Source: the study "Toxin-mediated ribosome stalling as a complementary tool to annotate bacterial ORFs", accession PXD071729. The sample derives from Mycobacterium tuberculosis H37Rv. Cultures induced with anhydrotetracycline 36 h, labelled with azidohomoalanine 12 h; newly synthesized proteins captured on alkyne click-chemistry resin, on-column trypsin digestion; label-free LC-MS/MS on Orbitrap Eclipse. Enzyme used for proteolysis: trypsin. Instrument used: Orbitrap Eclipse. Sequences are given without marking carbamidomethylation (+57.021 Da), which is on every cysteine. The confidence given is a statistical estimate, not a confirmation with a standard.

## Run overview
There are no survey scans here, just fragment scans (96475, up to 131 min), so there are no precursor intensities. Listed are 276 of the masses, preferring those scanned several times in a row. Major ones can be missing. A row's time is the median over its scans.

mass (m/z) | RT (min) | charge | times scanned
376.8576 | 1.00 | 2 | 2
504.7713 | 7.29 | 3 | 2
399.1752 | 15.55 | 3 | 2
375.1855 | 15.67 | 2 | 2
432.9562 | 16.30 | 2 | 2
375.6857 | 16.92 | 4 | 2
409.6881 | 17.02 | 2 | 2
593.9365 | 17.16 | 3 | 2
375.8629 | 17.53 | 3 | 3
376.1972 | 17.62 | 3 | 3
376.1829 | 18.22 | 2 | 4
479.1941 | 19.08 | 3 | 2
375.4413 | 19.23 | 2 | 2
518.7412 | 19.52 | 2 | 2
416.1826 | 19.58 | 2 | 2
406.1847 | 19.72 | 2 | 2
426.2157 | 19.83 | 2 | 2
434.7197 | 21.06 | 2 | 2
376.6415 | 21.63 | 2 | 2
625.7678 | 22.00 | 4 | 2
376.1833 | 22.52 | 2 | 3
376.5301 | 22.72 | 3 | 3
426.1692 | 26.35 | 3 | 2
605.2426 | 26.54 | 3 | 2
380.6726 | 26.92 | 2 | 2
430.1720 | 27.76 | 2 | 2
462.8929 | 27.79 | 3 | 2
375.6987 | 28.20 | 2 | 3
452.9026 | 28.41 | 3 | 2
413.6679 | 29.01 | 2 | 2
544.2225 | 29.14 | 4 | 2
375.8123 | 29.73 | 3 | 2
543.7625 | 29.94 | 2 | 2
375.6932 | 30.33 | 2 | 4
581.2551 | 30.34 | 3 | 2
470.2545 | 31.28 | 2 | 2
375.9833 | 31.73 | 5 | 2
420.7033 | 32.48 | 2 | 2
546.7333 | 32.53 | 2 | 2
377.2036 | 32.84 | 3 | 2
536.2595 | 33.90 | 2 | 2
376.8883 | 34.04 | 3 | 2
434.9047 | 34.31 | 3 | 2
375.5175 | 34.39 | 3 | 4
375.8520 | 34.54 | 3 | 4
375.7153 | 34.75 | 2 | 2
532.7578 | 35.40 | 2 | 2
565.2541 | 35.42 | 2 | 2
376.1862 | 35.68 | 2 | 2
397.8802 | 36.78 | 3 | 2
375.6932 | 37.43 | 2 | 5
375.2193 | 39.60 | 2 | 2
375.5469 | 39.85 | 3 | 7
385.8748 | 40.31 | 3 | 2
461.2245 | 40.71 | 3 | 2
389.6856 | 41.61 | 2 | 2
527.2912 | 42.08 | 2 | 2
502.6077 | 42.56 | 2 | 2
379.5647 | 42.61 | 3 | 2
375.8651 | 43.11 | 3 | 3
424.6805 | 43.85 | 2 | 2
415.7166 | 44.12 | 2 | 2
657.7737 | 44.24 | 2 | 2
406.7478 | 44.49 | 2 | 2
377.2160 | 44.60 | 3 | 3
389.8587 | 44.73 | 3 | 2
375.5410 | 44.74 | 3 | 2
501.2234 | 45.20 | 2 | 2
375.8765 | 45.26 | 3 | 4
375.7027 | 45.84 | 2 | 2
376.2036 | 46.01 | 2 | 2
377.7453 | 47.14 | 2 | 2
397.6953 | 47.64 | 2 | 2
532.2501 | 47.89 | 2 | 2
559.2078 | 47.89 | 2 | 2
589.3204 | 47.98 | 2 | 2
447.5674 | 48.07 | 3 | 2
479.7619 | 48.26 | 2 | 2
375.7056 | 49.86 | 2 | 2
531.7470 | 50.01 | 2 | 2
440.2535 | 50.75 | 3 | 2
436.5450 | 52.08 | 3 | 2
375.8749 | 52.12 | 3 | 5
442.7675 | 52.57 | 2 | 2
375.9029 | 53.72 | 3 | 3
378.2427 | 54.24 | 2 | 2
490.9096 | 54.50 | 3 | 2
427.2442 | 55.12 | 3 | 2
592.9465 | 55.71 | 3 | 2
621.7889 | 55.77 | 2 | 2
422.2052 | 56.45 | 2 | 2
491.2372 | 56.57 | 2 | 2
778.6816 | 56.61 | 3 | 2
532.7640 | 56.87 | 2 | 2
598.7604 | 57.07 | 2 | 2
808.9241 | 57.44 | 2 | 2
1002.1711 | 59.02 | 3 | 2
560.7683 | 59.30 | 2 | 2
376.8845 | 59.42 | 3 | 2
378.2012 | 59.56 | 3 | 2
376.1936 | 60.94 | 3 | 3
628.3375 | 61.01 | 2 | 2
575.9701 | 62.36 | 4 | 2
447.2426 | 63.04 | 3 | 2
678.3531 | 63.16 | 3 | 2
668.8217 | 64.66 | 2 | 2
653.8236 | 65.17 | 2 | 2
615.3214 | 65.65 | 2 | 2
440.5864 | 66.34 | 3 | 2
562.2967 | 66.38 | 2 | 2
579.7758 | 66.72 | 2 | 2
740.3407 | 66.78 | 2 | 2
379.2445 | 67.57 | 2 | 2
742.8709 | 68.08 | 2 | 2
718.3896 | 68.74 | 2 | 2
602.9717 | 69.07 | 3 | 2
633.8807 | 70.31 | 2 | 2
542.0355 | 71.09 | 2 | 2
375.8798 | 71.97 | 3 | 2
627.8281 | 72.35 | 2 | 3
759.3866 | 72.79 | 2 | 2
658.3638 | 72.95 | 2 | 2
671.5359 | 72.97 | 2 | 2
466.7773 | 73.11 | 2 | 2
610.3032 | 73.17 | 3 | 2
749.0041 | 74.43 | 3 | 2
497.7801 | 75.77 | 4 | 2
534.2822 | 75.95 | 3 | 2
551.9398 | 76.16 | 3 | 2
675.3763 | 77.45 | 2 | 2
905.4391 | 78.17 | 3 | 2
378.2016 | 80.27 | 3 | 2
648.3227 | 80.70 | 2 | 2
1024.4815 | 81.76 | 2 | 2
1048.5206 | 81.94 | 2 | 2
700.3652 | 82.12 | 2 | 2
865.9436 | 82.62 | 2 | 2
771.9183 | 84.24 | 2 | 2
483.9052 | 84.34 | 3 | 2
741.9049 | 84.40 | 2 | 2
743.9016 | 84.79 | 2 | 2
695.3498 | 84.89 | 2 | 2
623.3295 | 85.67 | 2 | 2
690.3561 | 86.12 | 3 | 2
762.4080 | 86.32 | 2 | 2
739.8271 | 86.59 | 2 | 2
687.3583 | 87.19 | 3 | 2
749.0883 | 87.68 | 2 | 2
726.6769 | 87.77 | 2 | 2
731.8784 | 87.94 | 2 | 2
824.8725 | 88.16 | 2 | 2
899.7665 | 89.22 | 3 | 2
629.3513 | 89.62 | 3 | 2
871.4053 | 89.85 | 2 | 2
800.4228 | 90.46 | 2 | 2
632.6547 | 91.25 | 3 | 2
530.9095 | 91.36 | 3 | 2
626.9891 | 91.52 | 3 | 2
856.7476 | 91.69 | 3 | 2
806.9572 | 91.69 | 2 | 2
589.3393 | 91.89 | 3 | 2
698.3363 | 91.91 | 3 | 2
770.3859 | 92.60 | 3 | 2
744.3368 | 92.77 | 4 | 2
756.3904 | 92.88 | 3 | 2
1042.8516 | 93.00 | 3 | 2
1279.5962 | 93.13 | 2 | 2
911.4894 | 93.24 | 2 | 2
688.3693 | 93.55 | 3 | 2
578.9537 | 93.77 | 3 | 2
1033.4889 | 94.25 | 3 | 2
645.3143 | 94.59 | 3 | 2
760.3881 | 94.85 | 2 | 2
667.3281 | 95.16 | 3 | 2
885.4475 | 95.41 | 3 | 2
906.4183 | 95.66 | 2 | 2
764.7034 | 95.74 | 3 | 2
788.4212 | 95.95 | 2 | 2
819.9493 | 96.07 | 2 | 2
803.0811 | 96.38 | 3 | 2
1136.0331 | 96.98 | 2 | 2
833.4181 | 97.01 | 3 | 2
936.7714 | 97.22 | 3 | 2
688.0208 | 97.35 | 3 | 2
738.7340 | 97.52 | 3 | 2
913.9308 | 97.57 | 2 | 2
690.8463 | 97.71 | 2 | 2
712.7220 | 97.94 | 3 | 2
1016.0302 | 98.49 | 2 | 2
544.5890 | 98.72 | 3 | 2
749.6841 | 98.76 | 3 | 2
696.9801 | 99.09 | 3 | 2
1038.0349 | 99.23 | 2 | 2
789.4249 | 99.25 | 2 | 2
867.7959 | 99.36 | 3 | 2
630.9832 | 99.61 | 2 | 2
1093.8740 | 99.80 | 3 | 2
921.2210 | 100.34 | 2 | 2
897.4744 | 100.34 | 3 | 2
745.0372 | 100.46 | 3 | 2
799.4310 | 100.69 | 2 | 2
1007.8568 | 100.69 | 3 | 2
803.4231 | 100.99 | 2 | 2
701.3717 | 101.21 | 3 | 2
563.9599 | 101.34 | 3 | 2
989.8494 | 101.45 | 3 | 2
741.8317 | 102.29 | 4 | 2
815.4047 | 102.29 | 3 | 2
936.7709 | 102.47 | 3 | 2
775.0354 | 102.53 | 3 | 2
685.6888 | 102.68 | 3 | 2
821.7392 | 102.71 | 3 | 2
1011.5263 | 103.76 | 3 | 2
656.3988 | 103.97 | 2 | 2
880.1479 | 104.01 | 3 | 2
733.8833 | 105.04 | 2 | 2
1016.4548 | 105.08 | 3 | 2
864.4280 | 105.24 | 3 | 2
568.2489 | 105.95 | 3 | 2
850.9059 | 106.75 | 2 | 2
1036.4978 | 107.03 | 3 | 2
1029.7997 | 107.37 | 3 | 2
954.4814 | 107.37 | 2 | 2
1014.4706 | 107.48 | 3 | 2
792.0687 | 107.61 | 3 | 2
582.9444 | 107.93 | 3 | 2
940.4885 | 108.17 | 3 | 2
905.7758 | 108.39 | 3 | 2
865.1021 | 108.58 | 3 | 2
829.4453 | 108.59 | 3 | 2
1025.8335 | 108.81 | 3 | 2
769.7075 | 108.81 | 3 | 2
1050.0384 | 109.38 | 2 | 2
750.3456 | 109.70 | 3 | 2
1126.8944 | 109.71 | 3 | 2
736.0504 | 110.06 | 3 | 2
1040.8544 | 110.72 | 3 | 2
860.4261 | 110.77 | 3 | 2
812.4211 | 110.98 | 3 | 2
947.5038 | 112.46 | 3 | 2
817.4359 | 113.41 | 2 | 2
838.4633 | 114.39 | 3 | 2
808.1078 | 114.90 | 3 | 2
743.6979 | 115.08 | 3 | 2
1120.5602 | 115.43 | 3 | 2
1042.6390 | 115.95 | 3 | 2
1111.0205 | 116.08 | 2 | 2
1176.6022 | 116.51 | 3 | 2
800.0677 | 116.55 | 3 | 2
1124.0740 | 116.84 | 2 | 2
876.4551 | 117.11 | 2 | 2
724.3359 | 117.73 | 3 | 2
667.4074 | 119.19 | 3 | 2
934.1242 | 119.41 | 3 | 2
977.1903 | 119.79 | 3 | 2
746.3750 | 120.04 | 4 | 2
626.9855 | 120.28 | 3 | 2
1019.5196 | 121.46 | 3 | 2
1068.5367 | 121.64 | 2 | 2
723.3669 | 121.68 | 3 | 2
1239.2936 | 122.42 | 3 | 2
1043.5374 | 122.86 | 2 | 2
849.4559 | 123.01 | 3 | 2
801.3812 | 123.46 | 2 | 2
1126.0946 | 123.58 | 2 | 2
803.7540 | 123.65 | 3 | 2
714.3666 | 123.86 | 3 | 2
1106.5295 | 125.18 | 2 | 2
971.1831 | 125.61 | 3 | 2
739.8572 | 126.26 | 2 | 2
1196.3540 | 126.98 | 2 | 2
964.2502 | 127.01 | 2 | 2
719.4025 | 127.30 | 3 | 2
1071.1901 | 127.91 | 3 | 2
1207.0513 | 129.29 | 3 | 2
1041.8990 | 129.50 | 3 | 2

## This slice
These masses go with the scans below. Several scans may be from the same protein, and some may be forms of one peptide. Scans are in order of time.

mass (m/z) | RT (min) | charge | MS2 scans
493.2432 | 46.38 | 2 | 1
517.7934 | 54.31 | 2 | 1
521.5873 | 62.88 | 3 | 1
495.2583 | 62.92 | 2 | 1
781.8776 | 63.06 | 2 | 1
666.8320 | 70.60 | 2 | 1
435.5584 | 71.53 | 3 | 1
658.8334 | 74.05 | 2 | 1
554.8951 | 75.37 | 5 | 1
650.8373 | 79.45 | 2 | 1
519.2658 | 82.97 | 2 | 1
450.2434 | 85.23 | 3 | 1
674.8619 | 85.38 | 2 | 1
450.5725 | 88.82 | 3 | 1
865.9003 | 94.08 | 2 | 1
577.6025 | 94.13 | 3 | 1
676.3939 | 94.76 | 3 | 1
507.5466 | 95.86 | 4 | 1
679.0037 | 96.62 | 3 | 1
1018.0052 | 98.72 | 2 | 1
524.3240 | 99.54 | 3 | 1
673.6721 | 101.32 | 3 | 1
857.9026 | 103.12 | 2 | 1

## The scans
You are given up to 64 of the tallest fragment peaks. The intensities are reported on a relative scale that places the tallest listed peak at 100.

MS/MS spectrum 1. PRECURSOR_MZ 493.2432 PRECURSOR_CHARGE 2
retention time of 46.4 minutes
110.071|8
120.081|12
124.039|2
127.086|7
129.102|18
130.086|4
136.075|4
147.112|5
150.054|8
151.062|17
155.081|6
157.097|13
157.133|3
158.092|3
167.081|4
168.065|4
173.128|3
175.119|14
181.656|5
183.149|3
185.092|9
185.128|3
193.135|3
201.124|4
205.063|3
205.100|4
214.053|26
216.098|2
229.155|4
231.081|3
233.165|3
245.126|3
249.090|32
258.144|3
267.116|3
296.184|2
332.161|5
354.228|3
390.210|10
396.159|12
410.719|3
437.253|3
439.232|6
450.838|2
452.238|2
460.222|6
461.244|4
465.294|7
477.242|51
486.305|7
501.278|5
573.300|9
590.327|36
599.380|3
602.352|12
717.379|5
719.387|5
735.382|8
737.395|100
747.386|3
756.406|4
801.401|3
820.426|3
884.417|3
Sequences that fit:
#1 TM(ox)FISGASR - near certain, 99%
Fragment assignments: y1 at 175.12, y4 at 390.21, y5 at 477.24, y6 at 590.33, y7 at 737.40, b2 at 249.09, b3 at 396.16, y1-NH3 at 158.09, y2-NH3 at 245.13, y6-NH3 at 573.30, y7-H2O at 719.39, y8-CH4SO at 820.43, b2-CH4SO at 185.09, b2-H2O at 231.08, b3-CH4SO at 332.16, prec-CH4SO(2+) at 461.24, internal IS-CO at 173.13, internal IS at 201.12, internal SGA at 216.10, internal ISG at 258.14, immonium F at 120.08

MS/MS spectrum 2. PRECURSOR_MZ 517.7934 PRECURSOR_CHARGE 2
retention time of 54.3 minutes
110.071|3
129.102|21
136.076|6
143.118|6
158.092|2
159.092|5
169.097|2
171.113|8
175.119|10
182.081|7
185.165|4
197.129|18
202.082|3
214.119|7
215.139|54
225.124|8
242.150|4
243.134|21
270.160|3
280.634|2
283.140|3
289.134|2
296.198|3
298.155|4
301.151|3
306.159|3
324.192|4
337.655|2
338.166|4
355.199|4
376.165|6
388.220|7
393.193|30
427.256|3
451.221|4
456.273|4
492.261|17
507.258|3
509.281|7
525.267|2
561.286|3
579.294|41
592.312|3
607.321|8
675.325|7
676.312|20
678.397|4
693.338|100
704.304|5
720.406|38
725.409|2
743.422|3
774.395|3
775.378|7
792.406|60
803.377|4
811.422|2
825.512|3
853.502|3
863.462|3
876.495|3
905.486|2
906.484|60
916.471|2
Sequences that fit:
#1 KWLRPTAY - near certain, 98%
Fragment assignments: y1 at 182.08, y4 at 451.22, y5 at 607.32, y6 at 720.41, y7 at 906.48, b7 at 853.50, b7(2+) at 427.26, b2-NH3 at 298.16, a7 at 825.51, prec-NH3(2+) at 509.28, internal WLR at 456.27, immonium Y at 136.08, immonium W at 159.09

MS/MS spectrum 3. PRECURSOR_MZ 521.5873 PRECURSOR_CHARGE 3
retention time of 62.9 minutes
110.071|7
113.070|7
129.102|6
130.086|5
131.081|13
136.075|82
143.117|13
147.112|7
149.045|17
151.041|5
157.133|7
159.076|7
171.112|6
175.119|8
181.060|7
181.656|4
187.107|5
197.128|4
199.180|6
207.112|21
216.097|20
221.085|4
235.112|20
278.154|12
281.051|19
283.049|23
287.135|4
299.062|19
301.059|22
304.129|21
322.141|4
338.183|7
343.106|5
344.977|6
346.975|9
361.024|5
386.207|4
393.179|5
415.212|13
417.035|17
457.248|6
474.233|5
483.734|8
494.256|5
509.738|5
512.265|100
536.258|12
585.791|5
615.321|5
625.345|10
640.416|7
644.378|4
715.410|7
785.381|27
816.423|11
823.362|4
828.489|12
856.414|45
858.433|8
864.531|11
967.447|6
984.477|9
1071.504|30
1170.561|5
Sequences that fit:
#1 GTYAVSQACIPHMK - near certain, 99%
Fragment assignments: y1 at 147.11, y2 at 278.15, y3 at 415.21, y4 at 512.27, y5 at 625.35, y6 at 785.38, y7 at 856.41, y8 at 984.48, y9 at 1071.50, y9(2+) at 536.26, y10 at 1170.56, y10(2+) at 585.79, b2 at 159.08, b3 at 322.14, b4 at 393.18, y1-H2O at 129.10, y1-NH3 at 130.09, y4-H2O at 494.26, y8-NH3 at 967.45, b3-H2O at 304.13, b5-H2O at 474.23, a2 at 131.08, internal AV-CO at 143.12, internal AV at 171.11, internal VS at 187.11, internal SQ at 216.10, internal SQA at 287.14, immonium H at 110.07, immonium Y at 136.08

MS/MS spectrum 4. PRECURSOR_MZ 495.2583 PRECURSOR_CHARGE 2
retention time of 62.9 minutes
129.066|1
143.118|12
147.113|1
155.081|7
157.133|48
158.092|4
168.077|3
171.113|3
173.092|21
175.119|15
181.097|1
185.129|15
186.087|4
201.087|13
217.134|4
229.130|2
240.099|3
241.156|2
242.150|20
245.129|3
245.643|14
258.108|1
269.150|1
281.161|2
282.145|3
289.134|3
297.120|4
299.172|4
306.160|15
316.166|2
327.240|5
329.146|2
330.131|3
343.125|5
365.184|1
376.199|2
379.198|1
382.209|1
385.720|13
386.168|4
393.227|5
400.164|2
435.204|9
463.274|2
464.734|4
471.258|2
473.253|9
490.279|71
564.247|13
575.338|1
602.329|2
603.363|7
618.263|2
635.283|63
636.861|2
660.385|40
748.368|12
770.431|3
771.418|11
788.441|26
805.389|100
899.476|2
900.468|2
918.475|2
Sequences that fit:
#1 ALGIAEEMR - near certain, 99%
Fragment assignments: y1 at 175.12, y2 at 306.16, y3 at 435.20, y4 at 564.25, y5 at 635.28, y6 at 748.37, y7 at 805.39, y8 at 918.48, b2 at 185.13, b3 at 242.15, y1-NH3 at 158.09, y2-NH3 at 289.13, y5-NH3 at 618.26, y8-H2O at 900.47, a2 at 157.13, internal LG-CO at 143.12, internal LG at 171.11, internal AE-CO at 173.09, internal AE at 201.09, internal AEE at 330.13

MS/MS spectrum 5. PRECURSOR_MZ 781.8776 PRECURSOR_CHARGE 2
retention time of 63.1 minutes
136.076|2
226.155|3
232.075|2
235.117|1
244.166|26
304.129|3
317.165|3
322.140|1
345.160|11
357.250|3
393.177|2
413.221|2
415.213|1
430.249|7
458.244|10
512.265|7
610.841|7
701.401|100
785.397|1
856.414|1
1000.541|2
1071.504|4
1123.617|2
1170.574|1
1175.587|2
Same neutral mass as scan 3, at another charge and at about the same time. Recurring here: scan 3's b3, b4, y3, y4, y7, y9 and y10.
Sequences that fit:
#1 GTYAVSQACIPHMK - very likely, 90%
Fragment assignments: y3 at 415.21, y4 at 512.27, y7 at 856.41, y9 at 1071.50, y10 at 1170.57, b3 at 322.14, b4 at 393.18, b3-H2O at 304.13, immonium Y at 136.08

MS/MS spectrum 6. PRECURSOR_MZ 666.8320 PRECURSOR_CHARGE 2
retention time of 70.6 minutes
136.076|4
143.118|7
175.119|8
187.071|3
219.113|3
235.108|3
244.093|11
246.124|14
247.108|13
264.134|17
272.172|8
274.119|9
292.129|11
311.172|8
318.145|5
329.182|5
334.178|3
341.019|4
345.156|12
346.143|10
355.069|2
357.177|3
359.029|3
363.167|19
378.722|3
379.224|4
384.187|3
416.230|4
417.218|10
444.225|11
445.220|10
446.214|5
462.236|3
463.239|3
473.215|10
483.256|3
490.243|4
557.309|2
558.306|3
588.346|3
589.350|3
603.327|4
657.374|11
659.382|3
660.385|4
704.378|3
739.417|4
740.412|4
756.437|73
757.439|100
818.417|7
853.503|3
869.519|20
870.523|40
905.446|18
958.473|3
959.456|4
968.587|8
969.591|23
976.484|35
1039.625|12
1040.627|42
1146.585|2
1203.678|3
Sequences that fit:
#1 ADGIASNTLW(diox)PR - very likely, 90%
Fragment assignments: y1 at 175.12, y2 at 272.17, y3 at 490.24, y4 at 603.33, y5 at 704.38, y6 at 818.42, y7 at 905.45, y8 at 976.48, y10 at 1146.59, b2 at 187.07, b3 at 244.09, b4 at 357.18, y3-NH3 at 473.22, y7-H2O(2+) at 444.23, y8-H2O at 958.47, y8-NH3 at 959.46, a4 at 329.18

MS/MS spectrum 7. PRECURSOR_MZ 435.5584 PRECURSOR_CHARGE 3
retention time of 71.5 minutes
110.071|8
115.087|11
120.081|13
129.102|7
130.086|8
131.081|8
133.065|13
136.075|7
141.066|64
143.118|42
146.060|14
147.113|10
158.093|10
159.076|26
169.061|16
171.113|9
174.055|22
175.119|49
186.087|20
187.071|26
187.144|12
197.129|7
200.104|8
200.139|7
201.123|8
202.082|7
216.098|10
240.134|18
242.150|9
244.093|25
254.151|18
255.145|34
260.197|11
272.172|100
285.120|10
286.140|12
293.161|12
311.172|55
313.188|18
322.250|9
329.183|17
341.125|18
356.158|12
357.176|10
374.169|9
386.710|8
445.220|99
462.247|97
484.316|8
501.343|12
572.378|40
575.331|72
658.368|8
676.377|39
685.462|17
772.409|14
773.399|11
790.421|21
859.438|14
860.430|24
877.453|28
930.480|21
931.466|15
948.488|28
Compared with scan 6, the neutral mass is about 28.00 Da lighter. Recurring here: scan 6's b2, b3, b4, y1 and y2. Shifted by that mass: scan 6's y3 to 462.25, y4 to 575.33, y5 to 676.38, y6 to 790.42, y7 to 877.45.
Sequences that fit:
#1 ADGIASNTLW(kyn)PR - very likely, 90%
Fragment assignments: y1 at 175.12, y2 at 272.17, y3 at 462.25, y4 at 575.33, y5 at 676.38, y6 at 790.42, y7 at 877.45, y8 at 948.49, b2 at 187.07, b3 at 244.09, b4 at 357.18, y1-NH3 at 158.09, y2-NH3 at 255.15, y3-NH3 at 445.22, y5-H2O at 658.37, y6-H2O at 772.41, y6-NH3 at 773.40, y6-H2O(2+) at 386.71, y7-H2O at 859.44, y7-NH3 at 860.43, y8-H2O at 930.48, y8-NH3 at 931.47, b2-H2O at 169.06, a2 at 159.08, a3 at 216.10, a4 at 329.18, internal GI-CO at 143.12, internal GI at 171.11, internal SN at 202.08, internal GIA at 242.15, internal DGI at 286.14, internal ASNT at 374.17

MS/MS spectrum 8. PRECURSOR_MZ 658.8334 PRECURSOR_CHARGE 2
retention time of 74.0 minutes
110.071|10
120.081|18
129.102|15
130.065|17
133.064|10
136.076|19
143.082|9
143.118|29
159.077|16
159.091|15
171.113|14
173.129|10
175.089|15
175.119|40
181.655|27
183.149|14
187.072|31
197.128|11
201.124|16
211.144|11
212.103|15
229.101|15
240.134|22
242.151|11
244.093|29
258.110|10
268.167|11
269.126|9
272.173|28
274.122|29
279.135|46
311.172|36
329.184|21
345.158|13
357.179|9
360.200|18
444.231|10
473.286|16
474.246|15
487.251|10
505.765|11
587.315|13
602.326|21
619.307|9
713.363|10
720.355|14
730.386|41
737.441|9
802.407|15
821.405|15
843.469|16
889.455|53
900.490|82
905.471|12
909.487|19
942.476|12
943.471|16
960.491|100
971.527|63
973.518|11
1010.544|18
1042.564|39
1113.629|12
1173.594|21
Compared with scan 7, this peptide measures about 12.00 Da heavier. The peaks in common include scan 7's b2, b3, b4, y1 and y2. Moved by the same mass: scan 7's y3 to 474.25, y7 to 889.46, y8 to 960.49.
Sequences that fit:
#1 ADGIASNTLW(ox)PR - likely, 75%
Fragment assignments: y1 at 175.12, y2 at 272.17, y3 at 474.25, y7 at 889.46, y8 at 960.49, b2 at 187.07, b3 at 244.09, b4 at 357.18, y8-H2O at 942.48, y8-NH3 at 943.47, a2 at 159.08, a4 at 329.18, internal GIA at 242.15, immonium W at 159.09

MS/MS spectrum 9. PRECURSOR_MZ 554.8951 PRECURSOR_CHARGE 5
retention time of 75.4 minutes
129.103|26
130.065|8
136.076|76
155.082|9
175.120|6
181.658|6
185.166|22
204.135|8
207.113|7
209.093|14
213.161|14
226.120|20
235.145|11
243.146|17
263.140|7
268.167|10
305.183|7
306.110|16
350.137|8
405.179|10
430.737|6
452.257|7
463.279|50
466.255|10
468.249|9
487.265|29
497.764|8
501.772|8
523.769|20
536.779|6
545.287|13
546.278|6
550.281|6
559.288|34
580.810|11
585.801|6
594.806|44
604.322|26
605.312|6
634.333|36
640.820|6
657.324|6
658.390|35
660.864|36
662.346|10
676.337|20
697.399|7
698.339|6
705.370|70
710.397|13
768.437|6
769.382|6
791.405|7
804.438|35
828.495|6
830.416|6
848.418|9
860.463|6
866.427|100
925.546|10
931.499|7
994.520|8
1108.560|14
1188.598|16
Sequences that fit:
#1 SRKPEVYADAAYVIVNKPATEYTGK - near certain, 99%
Fragment assignments: y2 at 204.14, y3 at 305.18, y4 at 468.25, y6 at 698.34, y7 at 769.38, y8 at 866.43, y9 at 994.52, y9(2+) at 497.76, y10 at 1108.56, y11(2+) at 604.32, y12(2+) at 660.86, y13(2+) at 710.40, b4(2+) at 235.15, b6 at 697.40, b7 at 860.46, b7(2+) at 430.74, b8 at 931.50, b8(2+) at 466.26, b9(2+) at 523.77, b10(2+) at 559.29, b11 at 1188.60, b11(2+) at 594.81, b12(2+) at 676.34, y1-H2O at 129.10, y8-H2O at 848.42, y10-NH3(2+) at 546.28, b4-NH3 at 452.26, b10-H2O(2+) at 550.28, b11-H2O(2+) at 585.80, internal VI-CO at 185.17, internal VI at 213.16, internal NK at 243.15, internal VY at 263.14, internal YAD at 350.14, immonium Y at 136.08

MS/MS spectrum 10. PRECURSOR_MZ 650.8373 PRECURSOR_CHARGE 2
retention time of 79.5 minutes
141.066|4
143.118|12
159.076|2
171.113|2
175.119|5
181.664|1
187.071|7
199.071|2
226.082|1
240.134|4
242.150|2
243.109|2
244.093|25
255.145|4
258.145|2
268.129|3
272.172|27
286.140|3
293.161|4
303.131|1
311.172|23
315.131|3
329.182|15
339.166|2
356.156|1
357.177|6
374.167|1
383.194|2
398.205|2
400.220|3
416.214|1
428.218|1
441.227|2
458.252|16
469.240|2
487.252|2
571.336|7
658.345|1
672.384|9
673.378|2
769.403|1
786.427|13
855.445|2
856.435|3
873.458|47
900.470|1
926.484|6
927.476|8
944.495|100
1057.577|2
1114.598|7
Against scan 7, the neutral mass is about 3.99 Da lighter. Shared peaks include scan 7's b2, b3, b4, y1 and y2. Moved by the same mass: scan 7's y3 to 458.25, y4 to 571.34, y5 to 672.38, y6 to 786.43, y7 to 873.46.
Sequences that fit:
#1 ADGIASNTLWPR - near certain, 99%
Fragment assignments: y1 at 175.12, y2 at 272.17, y3 at 458.25, y4 at 571.34, y5 at 672.38, y6 at 786.43, y7 at 873.46, y8 at 944.50, y9 at 1057.58, y10 at 1114.60, b2 at 187.07, b3 at 244.09, b4 at 357.18, b5 at 428.22, y2-NH3 at 255.15, y3-NH3 at 441.23, y6-NH3 at 769.40, y7-H2O at 855.45, y7-NH3 at 856.44, y8-H2O at 926.48, y8-NH3 at 927.48, b3-H2O at 226.08, b4-H2O at 339.17, a2 at 159.08, a4 at 329.18, a5 at 400.22, internal GI-CO at 143.12, internal GI at 171.11, internal GIA at 242.15, internal DGI at 286.14, internal SNT at 303.13, internal ASNT at 374.17, internal SNTL at 416.21

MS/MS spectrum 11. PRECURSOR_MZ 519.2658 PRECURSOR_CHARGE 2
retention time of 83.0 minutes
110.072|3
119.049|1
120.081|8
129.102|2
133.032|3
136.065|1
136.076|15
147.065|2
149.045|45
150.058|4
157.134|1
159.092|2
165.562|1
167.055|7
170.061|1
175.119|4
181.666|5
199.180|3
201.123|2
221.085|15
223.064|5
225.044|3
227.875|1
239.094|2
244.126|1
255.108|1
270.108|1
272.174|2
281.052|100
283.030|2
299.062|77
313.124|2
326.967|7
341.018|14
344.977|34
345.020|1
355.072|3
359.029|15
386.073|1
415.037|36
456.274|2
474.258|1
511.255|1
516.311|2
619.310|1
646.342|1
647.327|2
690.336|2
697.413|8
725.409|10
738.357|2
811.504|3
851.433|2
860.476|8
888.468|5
Sequences that fit:
#1 WLRPTAYM - likely, 65%
Fragment assignments: y1 at 150.06, y2 at 313.12, y6 at 738.36, y7 at 851.43, b3 at 456.27, b6 at 725.41, b7 at 888.47, a2 at 272.17, a6 at 697.41, a7 at 860.48, immonium Y at 136.08, immonium W at 159.09

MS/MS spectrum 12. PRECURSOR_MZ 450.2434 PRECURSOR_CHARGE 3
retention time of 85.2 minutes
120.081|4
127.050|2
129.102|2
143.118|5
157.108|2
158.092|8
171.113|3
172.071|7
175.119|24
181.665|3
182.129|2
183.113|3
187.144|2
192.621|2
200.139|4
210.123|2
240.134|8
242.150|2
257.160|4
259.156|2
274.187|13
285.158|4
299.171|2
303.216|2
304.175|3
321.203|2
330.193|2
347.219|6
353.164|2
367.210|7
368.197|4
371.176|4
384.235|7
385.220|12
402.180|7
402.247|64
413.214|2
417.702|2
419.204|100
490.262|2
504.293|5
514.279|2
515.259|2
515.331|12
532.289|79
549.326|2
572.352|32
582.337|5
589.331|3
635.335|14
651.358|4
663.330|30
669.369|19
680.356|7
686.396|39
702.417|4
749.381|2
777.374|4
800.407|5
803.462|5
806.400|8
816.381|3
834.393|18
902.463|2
Sequences that fit:
#1 RFDLMNGIQVR - near certain, 99%
Fragment assignments: y1 at 175.12, y2 at 274.19, y3 at 402.25, y4 at 515.33, y5 at 572.35, y6 at 686.40, b2 at 304.18, b3 at 419.20, b4 at 532.29, b5 at 663.33, b6 at 777.37, b7 at 834.39, b7(2+) at 417.70, y1-H2O at 157.11, y1-NH3 at 158.09, y2-NH3 at 257.16, y3-H2O at 384.24, y3-NH3 at 385.22, y6-NH3 at 669.37, y7-NH3 at 800.41, b3-NH3 at 402.18, b4-H2O at 514.28, b4-NH3 at 515.26, b7-H2O at 816.38, a4 at 504.29, a5 at 635.34, a6 at 749.38, a7 at 806.40, internal GI-CO at 143.12, internal GI at 171.11, internal NG at 172.07, internal IQ at 242.15, internal NGI at 285.16, internal GIQ at 299.17, internal NGIQ at 413.21, immonium F at 120.08

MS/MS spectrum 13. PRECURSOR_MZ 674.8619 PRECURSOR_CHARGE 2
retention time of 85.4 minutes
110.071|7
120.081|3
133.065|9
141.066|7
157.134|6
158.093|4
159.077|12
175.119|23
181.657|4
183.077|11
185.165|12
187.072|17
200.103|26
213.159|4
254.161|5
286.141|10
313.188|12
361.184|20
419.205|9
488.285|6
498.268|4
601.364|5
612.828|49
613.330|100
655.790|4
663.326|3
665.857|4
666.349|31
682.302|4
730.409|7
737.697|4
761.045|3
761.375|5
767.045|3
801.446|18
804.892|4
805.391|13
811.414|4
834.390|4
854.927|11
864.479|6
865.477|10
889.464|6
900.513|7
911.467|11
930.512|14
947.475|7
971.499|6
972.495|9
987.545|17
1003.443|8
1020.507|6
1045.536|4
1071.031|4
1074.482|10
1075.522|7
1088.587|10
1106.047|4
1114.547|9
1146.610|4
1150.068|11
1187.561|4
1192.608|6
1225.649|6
The same neutral mass as scan 12, at another charge and at about the same time. The peaks in common include scan 12's b3, b5, b7 and y1.
Sequences that fit:
#1 RFDLMNGIQVR - near certain, 99%
Fragment assignments: y1 at 175.12, y8 at 930.51, y9 at 1045.54, y10 at 1192.61, b3 at 419.21, b5 at 663.33, b7 at 834.39, b8 at 947.48, b9 at 1075.52, y1-NH3 at 158.09, prec-H2O(2+) at 665.86, prec-NH3(2+) at 666.35, immonium F at 120.08
Probable second peptide in the scan: GEVIASTFDRPPSDHTSVAELAIER (4+), giving b2 at 187.07, b3 at 286.14, y5 at 601.36, y6 at 730.41, y7 at 801.45, y8 at 900.51, y9 at 987.55, y10 at 1088.59, y11 at 1225.65

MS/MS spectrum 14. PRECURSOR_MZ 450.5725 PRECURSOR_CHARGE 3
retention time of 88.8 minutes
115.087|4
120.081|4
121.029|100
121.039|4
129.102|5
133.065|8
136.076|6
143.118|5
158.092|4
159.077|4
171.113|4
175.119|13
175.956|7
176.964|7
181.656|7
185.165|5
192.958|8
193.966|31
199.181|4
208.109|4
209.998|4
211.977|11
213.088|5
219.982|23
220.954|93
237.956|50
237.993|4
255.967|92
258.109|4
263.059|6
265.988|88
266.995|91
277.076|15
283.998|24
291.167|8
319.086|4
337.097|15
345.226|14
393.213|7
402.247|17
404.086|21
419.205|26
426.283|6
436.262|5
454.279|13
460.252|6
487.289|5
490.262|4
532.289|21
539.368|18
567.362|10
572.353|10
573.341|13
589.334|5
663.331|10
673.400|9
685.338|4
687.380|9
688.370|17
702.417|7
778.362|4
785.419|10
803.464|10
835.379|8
Compared with scan 13, the neutral mass is about 0.99 Da heavier. The peaks in common include that scan's b3, b5 and y1. Moved by the same mass: that scan's b7 to 835.38.
Sequences that fit:
#1 RFDLMN(deam)GIQVR - very likely, 90%
Fragment assignments: y1 at 175.12, y3 at 402.25, y5 at 572.35, y6 at 687.38, b3 at 419.21, b4 at 532.29, b5 at 663.33, b6 at 778.36, b7 at 835.38, y1-NH3 at 158.09, immonium F at 120.08

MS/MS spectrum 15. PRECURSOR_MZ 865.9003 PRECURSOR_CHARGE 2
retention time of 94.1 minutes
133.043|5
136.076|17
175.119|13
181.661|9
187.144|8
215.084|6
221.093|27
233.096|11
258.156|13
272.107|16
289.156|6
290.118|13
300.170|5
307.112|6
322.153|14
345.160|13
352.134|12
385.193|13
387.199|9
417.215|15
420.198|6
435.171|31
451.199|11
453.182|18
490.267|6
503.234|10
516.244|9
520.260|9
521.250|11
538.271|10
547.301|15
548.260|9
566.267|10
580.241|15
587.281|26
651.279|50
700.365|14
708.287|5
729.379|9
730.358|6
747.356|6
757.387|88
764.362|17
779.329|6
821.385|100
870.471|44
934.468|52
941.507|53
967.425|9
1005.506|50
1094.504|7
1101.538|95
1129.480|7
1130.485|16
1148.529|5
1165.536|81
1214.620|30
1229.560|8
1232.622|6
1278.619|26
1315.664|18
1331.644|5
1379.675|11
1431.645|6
Sequences that fit:
#1 YGMTLCALGIAEEM(ox)R - near certain, 99%
Fragment assignments: y1 at 175.12, y2 at 322.15, y3 at 451.20, y4 at 580.24, y5 at 651.28, y6 at 764.36, y7 at 821.39, y8 at 934.47, y9 at 1005.51, y10 at 1165.54, y11 at 1278.62, y12 at 1379.68, b2 at 221.09, b3 at 352.13, b4 at 453.18, b5 at 566.27, y2-CH4SO at 258.16, y3-CH4SO at 387.20, y4-CH4SO at 516.24, y5-CH4SO at 587.28, y6-CH4SO at 700.37, y7-CH4SO at 757.39, y8-CH4SO at 870.47, y9-CH4SO at 941.51, y10-CH4SO at 1101.54, y11-CH4SO at 1214.62, y12-CH4SO at 1315.66, b4-H2O at 435.17, b5-H2O at 548.26, b6-H2O at 708.29, b7-H2O at 779.33, a5 at 538.27, internal MT-H2O at 215.08, internal MT at 233.10, internal GMT-H2O at 272.11, internal GMT at 290.12, internal LCA at 345.16, immonium C(cam) at 133.04, immonium Y at 136.08

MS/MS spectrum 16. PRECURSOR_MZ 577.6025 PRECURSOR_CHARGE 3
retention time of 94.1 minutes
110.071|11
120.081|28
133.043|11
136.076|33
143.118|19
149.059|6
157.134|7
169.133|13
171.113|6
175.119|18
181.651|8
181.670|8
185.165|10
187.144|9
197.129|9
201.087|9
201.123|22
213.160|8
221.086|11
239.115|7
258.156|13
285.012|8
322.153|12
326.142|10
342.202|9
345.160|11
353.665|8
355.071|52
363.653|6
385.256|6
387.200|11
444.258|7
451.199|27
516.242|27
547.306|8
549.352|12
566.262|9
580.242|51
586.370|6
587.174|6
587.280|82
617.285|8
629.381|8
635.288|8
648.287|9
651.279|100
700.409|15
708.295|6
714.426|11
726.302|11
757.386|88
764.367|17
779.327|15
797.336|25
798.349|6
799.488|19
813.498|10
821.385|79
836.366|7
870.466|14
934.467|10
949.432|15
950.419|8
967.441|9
The same neutral mass as scan 15, at another charge and at about the same time. Recurring here: that scan's y1, y2, y3, y4, y5, y6, y7 and y8.
Sequences that fit:
#1 YGMTLCALGIAEEM(ox)R - near certain, 99%
Fragment assignments: y1 at 175.12, y2 at 322.15, y3 at 451.20, y4 at 580.24, y5 at 651.28, y5(2+) at 326.14, y6 at 764.37, y7 at 821.39, y8 at 934.47, b5 at 566.26, b6 at 726.30, b7 at 797.34, b9 at 967.44, y2-CH4SO at 258.16, y3-CH4SO at 387.20, y4-CH4SO at 516.24, y5-CH4SO at 587.28, y7-CH4SO at 757.39, y8-CH4SO at 870.47, b6-H2O at 708.30, b7-H2O at 779.33, b9-H2O at 949.43, internal LCA at 345.16, immonium C(cam) at 133.04, immonium Y at 136.08

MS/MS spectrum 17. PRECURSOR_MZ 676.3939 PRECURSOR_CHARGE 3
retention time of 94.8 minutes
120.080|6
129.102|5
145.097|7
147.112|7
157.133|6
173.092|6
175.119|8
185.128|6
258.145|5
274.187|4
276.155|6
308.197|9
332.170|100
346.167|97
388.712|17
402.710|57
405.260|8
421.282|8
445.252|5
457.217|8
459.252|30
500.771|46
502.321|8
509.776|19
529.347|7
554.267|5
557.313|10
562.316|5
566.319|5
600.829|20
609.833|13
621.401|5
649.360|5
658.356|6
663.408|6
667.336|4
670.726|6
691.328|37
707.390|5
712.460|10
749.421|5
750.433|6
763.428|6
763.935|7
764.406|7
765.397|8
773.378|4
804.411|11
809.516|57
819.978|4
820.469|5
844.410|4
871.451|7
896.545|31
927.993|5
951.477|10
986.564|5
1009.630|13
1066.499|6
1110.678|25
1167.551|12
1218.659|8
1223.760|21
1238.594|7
Sequences that fit:
#1 GRENPHILTLSPPILLEK - near certain, 99%
Fragment assignments: y1 at 147.11, y2 at 276.16, y4 at 502.32, y6 at 712.46, y7 at 809.52, y7(2+) at 405.26, y8 at 896.55, y9 at 1009.63, y10 at 1110.68, y11 at 1223.76, b4 at 457.22, b5 at 554.27, b6 at 691.33, b6(2+) at 346.17, b7 at 804.41, b7(2+) at 402.71, b8(2+) at 459.25, b9(2+) at 509.78, b10(2+) at 566.32, b11 at 1218.66, b11(2+) at 609.83, b12(2+) at 658.36, b14(2+) at 763.43, b15(2+) at 819.98, y1-H2O at 129.10, y2-H2O at 258.15, b9-H2O(2+) at 500.77, b10-H2O(2+) at 557.31, b11-H2O(2+) at 600.83, b12-H2O(2+) at 649.36, internal PPI at 308.20, internal PPIL at 421.28, internal PPILLE at 663.41, b14(2+) 13C at 763.94

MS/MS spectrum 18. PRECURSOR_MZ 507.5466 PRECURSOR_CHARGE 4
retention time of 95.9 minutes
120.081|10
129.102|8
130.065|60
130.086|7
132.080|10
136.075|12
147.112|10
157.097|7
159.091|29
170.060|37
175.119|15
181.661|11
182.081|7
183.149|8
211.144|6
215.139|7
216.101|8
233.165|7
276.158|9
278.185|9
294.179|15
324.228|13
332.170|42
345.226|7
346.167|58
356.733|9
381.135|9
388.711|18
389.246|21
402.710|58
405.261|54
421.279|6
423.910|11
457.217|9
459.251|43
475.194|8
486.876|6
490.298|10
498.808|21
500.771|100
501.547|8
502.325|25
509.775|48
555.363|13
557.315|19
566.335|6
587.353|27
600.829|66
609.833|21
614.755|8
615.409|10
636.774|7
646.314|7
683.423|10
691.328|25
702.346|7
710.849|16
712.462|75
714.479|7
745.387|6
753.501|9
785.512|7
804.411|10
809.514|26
The same neutral mass as scan 17, at another charge. Shared peaks include that scan's b9(2+), b11(2+), y1, y2, y4, y6, y7 and y7(2+).
Sequences that fit:
#1 GRENPHILTLSPPILLEK - near certain, 99%
Fragment assignments: y1 at 147.11, y2 at 276.16, y4 at 502.33, y5 at 615.41, y6 at 712.46, y6(2+) at 356.73, y7 at 809.51, y7(2+) at 405.26, b4 at 457.22, b6 at 691.33, b6(2+) at 346.17, b7 at 804.41, b7(2+) at 402.71, b8(2+) at 459.25, b9(2+) at 509.78, b11(2+) at 609.83, y1-H2O at 129.10, y1-NH3 at 130.09, b9-H2O(2+) at 500.77, b10-H2O(2+) at 557.32, b11-H2O(2+) at 600.83, internal PI-CO at 183.15, internal PI at 211.14, internal LT at 215.14, internal PIL at 324.23, internal PPIL at 421.28

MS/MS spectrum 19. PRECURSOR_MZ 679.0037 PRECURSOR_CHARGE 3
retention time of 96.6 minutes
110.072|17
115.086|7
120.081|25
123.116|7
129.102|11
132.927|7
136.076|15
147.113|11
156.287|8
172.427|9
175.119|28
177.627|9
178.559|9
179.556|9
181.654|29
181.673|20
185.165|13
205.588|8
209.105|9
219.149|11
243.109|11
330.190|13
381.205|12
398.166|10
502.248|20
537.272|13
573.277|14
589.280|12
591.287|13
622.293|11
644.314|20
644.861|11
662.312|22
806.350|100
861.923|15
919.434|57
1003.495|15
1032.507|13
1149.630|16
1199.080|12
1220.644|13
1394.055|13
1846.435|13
Sequences that fit:
#1 TM(ox)VATAAVQNLLGGDEAMAR - very likely, 90%
Fragment assignments: y1 at 175.12, y8 at 806.35, y9 at 919.43, y10 at 1032.51, b6 at 591.29, b7 at 662.31, b10 at 1003.50, b6-H2O at 573.28, b7-H2O at 644.31

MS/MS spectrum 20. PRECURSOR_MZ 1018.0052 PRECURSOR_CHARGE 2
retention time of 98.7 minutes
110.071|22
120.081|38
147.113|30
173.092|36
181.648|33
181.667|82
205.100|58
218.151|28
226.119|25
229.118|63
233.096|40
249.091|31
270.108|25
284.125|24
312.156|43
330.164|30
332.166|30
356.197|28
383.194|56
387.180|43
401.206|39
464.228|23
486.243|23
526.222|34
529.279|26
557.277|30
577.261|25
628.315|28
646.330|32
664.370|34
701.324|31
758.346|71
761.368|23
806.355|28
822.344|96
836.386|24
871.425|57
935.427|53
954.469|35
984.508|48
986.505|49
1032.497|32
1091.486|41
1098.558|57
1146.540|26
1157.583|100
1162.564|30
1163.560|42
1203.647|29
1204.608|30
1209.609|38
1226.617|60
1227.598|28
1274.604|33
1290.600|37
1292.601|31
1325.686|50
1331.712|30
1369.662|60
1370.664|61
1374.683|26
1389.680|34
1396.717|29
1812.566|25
Sequences that fit:
#1 TMVATAAVQNLLGGDEAM(ox)AR - very likely, 90%
Fragment assignments: y4 at 464.23, y8 at 822.34, y9 at 935.43, y11 at 1162.56, y12 at 1290.60, y13 at 1389.68, b2 at 233.10, b3 at 332.17, b7 at 646.33, y7-CH4SO at 701.32, y8-CH4SO at 758.35, y9-CH4SO at 871.43, y10-CH4SO at 984.51, y11-CH4SO at 1098.56, y12-CH4SO at 1226.62, y13-CH4SO at 1325.69, y14-CH4SO at 1396.72, b5-H2O at 486.24, b6-H2O at 557.28, b7-H2O at 628.32, a2 at 205.10, y11 13C at 1163.56

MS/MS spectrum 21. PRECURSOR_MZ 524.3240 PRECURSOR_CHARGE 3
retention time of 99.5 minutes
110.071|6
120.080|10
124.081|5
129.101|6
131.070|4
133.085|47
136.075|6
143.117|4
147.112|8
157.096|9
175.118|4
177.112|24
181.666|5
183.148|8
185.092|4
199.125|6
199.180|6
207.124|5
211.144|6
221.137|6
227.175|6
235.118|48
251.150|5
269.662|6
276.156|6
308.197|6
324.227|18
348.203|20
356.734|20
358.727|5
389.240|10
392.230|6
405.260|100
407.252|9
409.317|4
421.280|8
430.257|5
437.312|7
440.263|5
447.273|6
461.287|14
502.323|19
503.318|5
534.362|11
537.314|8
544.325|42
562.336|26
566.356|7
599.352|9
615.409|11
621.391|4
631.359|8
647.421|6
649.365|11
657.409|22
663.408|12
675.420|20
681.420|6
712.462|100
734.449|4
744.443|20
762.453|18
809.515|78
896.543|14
Compared with scan 18, the neutral mass is about 456.21 Da lighter. Recurring here: scan 18's y1, y2, y4, y5, y6, y6(2+), y7 and y7(2+). Moved by the same mass: that scan's b6 to 235.12 (b2 here), b7 to 348.20 (b3 here).
Sequences that fit:
#1 PHILTLSPPILLEK - near certain, 99%
Fragment assignments: y1 at 147.11, y2 at 276.16, y3 at 389.24, y4 at 502.32, y5 at 615.41, y6 at 712.46, y6(2+) at 356.73, y7 at 809.52, y7(2+) at 405.26, y8 at 896.54, b2 at 235.12, b3 at 348.20, b4 at 461.29, b5 at 562.34, b6 at 675.42, b7 at 762.45, b8(2+) at 430.26, y1-H2O at 129.10, y8-NH3(2+) at 440.26, b5-H2O at 544.33, b6-H2O at 657.41, b7-H2O at 744.44, a2 at 207.12, a6 at 647.42, internal SP-CO at 157.10, internal PI-CO at 183.15, internal SP at 185.09, internal IL-CO at 199.18, internal PI at 211.14, internal IL at 227.18, internal HI at 251.15, internal PPI at 308.20, internal PIL at 324.23, internal PPIL at 421.28, internal PILL at 437.31, internal PPILL at 534.36, internal PILLE at 566.36, internal PPILLE at 663.41, immonium H at 110.07

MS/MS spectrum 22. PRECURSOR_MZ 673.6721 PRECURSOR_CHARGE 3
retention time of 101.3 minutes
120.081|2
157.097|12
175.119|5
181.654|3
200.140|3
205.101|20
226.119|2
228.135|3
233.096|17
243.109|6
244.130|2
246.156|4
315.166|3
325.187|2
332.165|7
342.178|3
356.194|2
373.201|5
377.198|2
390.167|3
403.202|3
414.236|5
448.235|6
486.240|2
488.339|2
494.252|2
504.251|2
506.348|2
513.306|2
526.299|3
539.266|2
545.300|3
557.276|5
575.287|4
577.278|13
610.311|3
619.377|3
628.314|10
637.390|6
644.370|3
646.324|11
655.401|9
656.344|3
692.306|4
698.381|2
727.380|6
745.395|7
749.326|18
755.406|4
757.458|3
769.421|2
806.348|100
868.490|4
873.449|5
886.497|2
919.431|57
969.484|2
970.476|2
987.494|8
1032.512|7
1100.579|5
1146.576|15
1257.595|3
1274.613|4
Relative to scan 19, the neutral mass is about 15.99 Da lighter. The peaks in common include that scan's y1, y8, y9 and y10. Shifted by that mass: that scan's b6 to 575.29, b7 to 646.32, b10 to 987.49.
Sequences that fit:
#1 TMVATAAVQNLLGGDEAMAR - near certain, 99%
Fragment assignments: y1 at 175.12, y2 at 246.16, y3 at 377.20, y4 at 448.24, y5 at 577.28, y6 at 692.31, y7 at 749.33, y8 at 806.35, y9 at 919.43, y10 at 1032.51, y12 at 1274.61, b2 at 233.10, b3 at 332.17, b4 at 403.20, b5 at 504.25, b6 at 575.29, b7 at 646.32, b8 at 745.40, b9 at 873.45, b10 at 987.49, b11 at 1100.58, y12-NH3 at 1257.60, b5-H2O at 486.24, b6-H2O at 557.28, b7-H2O at 628.31, b8-H2O at 727.38, b10-H2O at 969.48, b10-NH3 at 970.48, a2 at 205.10, internal VQ-CO at 200.14, internal ATA-H2O at 226.12, internal VQ at 228.14, internal QN at 243.11, internal ATA at 244.13, internal ATAA at 315.17, internal VQN at 342.18, internal QNL at 356.19

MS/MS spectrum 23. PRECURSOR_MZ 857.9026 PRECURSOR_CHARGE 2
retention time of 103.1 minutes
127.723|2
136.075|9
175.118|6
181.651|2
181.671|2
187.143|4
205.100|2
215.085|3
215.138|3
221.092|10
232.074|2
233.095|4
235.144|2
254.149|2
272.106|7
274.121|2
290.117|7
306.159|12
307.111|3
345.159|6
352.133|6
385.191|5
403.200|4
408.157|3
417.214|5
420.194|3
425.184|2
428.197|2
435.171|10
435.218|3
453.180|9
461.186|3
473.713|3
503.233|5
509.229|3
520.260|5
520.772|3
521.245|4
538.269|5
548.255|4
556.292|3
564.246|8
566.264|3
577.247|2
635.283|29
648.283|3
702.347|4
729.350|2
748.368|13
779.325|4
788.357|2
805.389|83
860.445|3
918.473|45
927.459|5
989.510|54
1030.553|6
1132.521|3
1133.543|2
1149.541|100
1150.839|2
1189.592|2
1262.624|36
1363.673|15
Relative to scan 16, this peptide measures about 16.00 Da lighter. Recurring here: scan 16's b5 and y1. Moved by the same mass: scan 16's y2 to 306.16, y4 to 564.25, y5 to 635.28, y6 to 748.37, y7 to 805.39.
Sequences that fit:
#1 YGMTLCALGIAEEMR - near certain, 99%
Fragment assignments: y1 at 175.12, y2 at 306.16, y4 at 564.25, y5 at 635.28, y6 at 748.37, y7 at 805.39, y7(2+) at 403.20, y8 at 918.47, y9 at 989.51, y10 at 1149.54, y11 at 1262.62, y12 at 1363.67, b2 at 221.09, b3 at 352.13, b4 at 453.18, b5 at 566.26, y7-NH3 at 788.36, y10-NH3 at 1132.52, b4-H2O at 435.17, b5-H2O at 548.26, b7-H2O at 779.33, b11-H2O at 1133.54, a4 at 425.18, a5 at 538.27, internal TL-CO at 187.14, internal MT-CO at 205.10, internal MT-H2O at 215.09, internal TL at 215.14, internal CA at 232.07, internal MT at 233.10, internal GMT-H2O at 272.11, internal LC at 274.12, internal GMT at 290.12, internal LCA at 345.16, immonium Y at 136.08

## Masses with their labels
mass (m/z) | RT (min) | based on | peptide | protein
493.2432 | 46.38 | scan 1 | TM(ox)FISGASR | Possible iron-regulated short-chain dehydrogenase/reductase (O05842)
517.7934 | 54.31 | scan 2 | KWLRPTAY | Possible iron-regulated short-chain dehydrogenase/reductase (O05842)
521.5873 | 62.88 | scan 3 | GTYAVSQACIPHMK | Possible iron-regulated short-chain dehydrogenase/reductase (O05842)
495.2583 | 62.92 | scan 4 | ALGIAEEMR | Possible iron-regulated short-chain dehydrogenase/reductase (O05842)
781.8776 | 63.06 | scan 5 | GTYAVSQACIPHMK | Possible iron-regulated short-chain dehydrogenase/reductase (O05842)
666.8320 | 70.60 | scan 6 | ADGIASNTLW(diox)PR | Possible iron-regulated short-chain dehydrogenase/reductase (O05842)
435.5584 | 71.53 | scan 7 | ADGIASNTLW(kyn)PR | Possible iron-regulated short-chain dehydrogenase/reductase (O05842)
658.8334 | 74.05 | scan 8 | ADGIASNTLW(ox)PR (uncertain) | Possible iron-regulated short-chain dehydrogenase/reductase (O05842), if the peptide is right
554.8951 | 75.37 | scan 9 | SRKPEVYADAAYVIVNKPATEYTGK | Possible iron-regulated short-chain dehydrogenase/reductase (O05842)
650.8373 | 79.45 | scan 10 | ADGIASNTLWPR | Possible iron-regulated short-chain dehydrogenase/reductase (O05842)
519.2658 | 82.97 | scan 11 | WLRPTAYM (uncertain) | Possible iron-regulated short-chain dehydrogenase/reductase (O05842), if the peptide is right
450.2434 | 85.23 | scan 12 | RFDLMNGIQVR | Possible iron-regulated short-chain dehydrogenase/reductase (O05842)
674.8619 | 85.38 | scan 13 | RFDLMNGIQVR | Possible iron-regulated short-chain dehydrogenase/reductase (O05842)
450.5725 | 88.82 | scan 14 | RFDLMN(deam)GIQVR | Possible iron-regulated short-chain dehydrogenase/reductase (O05842)
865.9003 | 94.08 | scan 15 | YGMTLCALGIAEEM(ox)R | Possible iron-regulated short-chain dehydrogenase/reductase (O05842)
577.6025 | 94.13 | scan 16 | YGMTLCALGIAEEM(ox)R | Possible iron-regulated short-chain dehydrogenase/reductase (O05842)
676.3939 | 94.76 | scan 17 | GRENPHILTLSPPILLEK | Possible iron-regulated short-chain dehydrogenase/reductase (O05842)
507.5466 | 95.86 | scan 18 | GRENPHILTLSPPILLEK | Possible iron-regulated short-chain dehydrogenase/reductase (O05842)
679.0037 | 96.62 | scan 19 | TM(ox)VATAAVQNLLGGDEAMAR | Possible iron-regulated short-chain dehydrogenase/reductase (O05842)
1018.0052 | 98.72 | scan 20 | TMVATAAVQNLLGGDEAM(ox)AR | Possible iron-regulated short-chain dehydrogenase/reductase (O05842)
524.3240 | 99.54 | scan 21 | PHILTLSPPILLEK | Possible iron-regulated short-chain dehydrogenase/reductase (O05842)
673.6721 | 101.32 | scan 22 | TMVATAAVQNLLGGDEAMAR | Possible iron-regulated short-chain dehydrogenase/reductase (O05842)
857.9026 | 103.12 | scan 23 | YGMTLCALGIAEEMR | Possible iron-regulated short-chain dehydrogenase/reductase (O05842)

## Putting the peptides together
- Scans 1, 2, 3, 4, 5, 6, 7, 9, 10, 12, 13, 14, 15, 16, 17, 18, 19, 20, 21, 22 and 23: 11 peptides of Possible iron-regulated short-chain dehydrogenase/reductase (Rv3224, O05842). These scans cover residues 7-15, 112-162 and 167-238 of its 282 residues. Scans 8 and 11 may belong here too.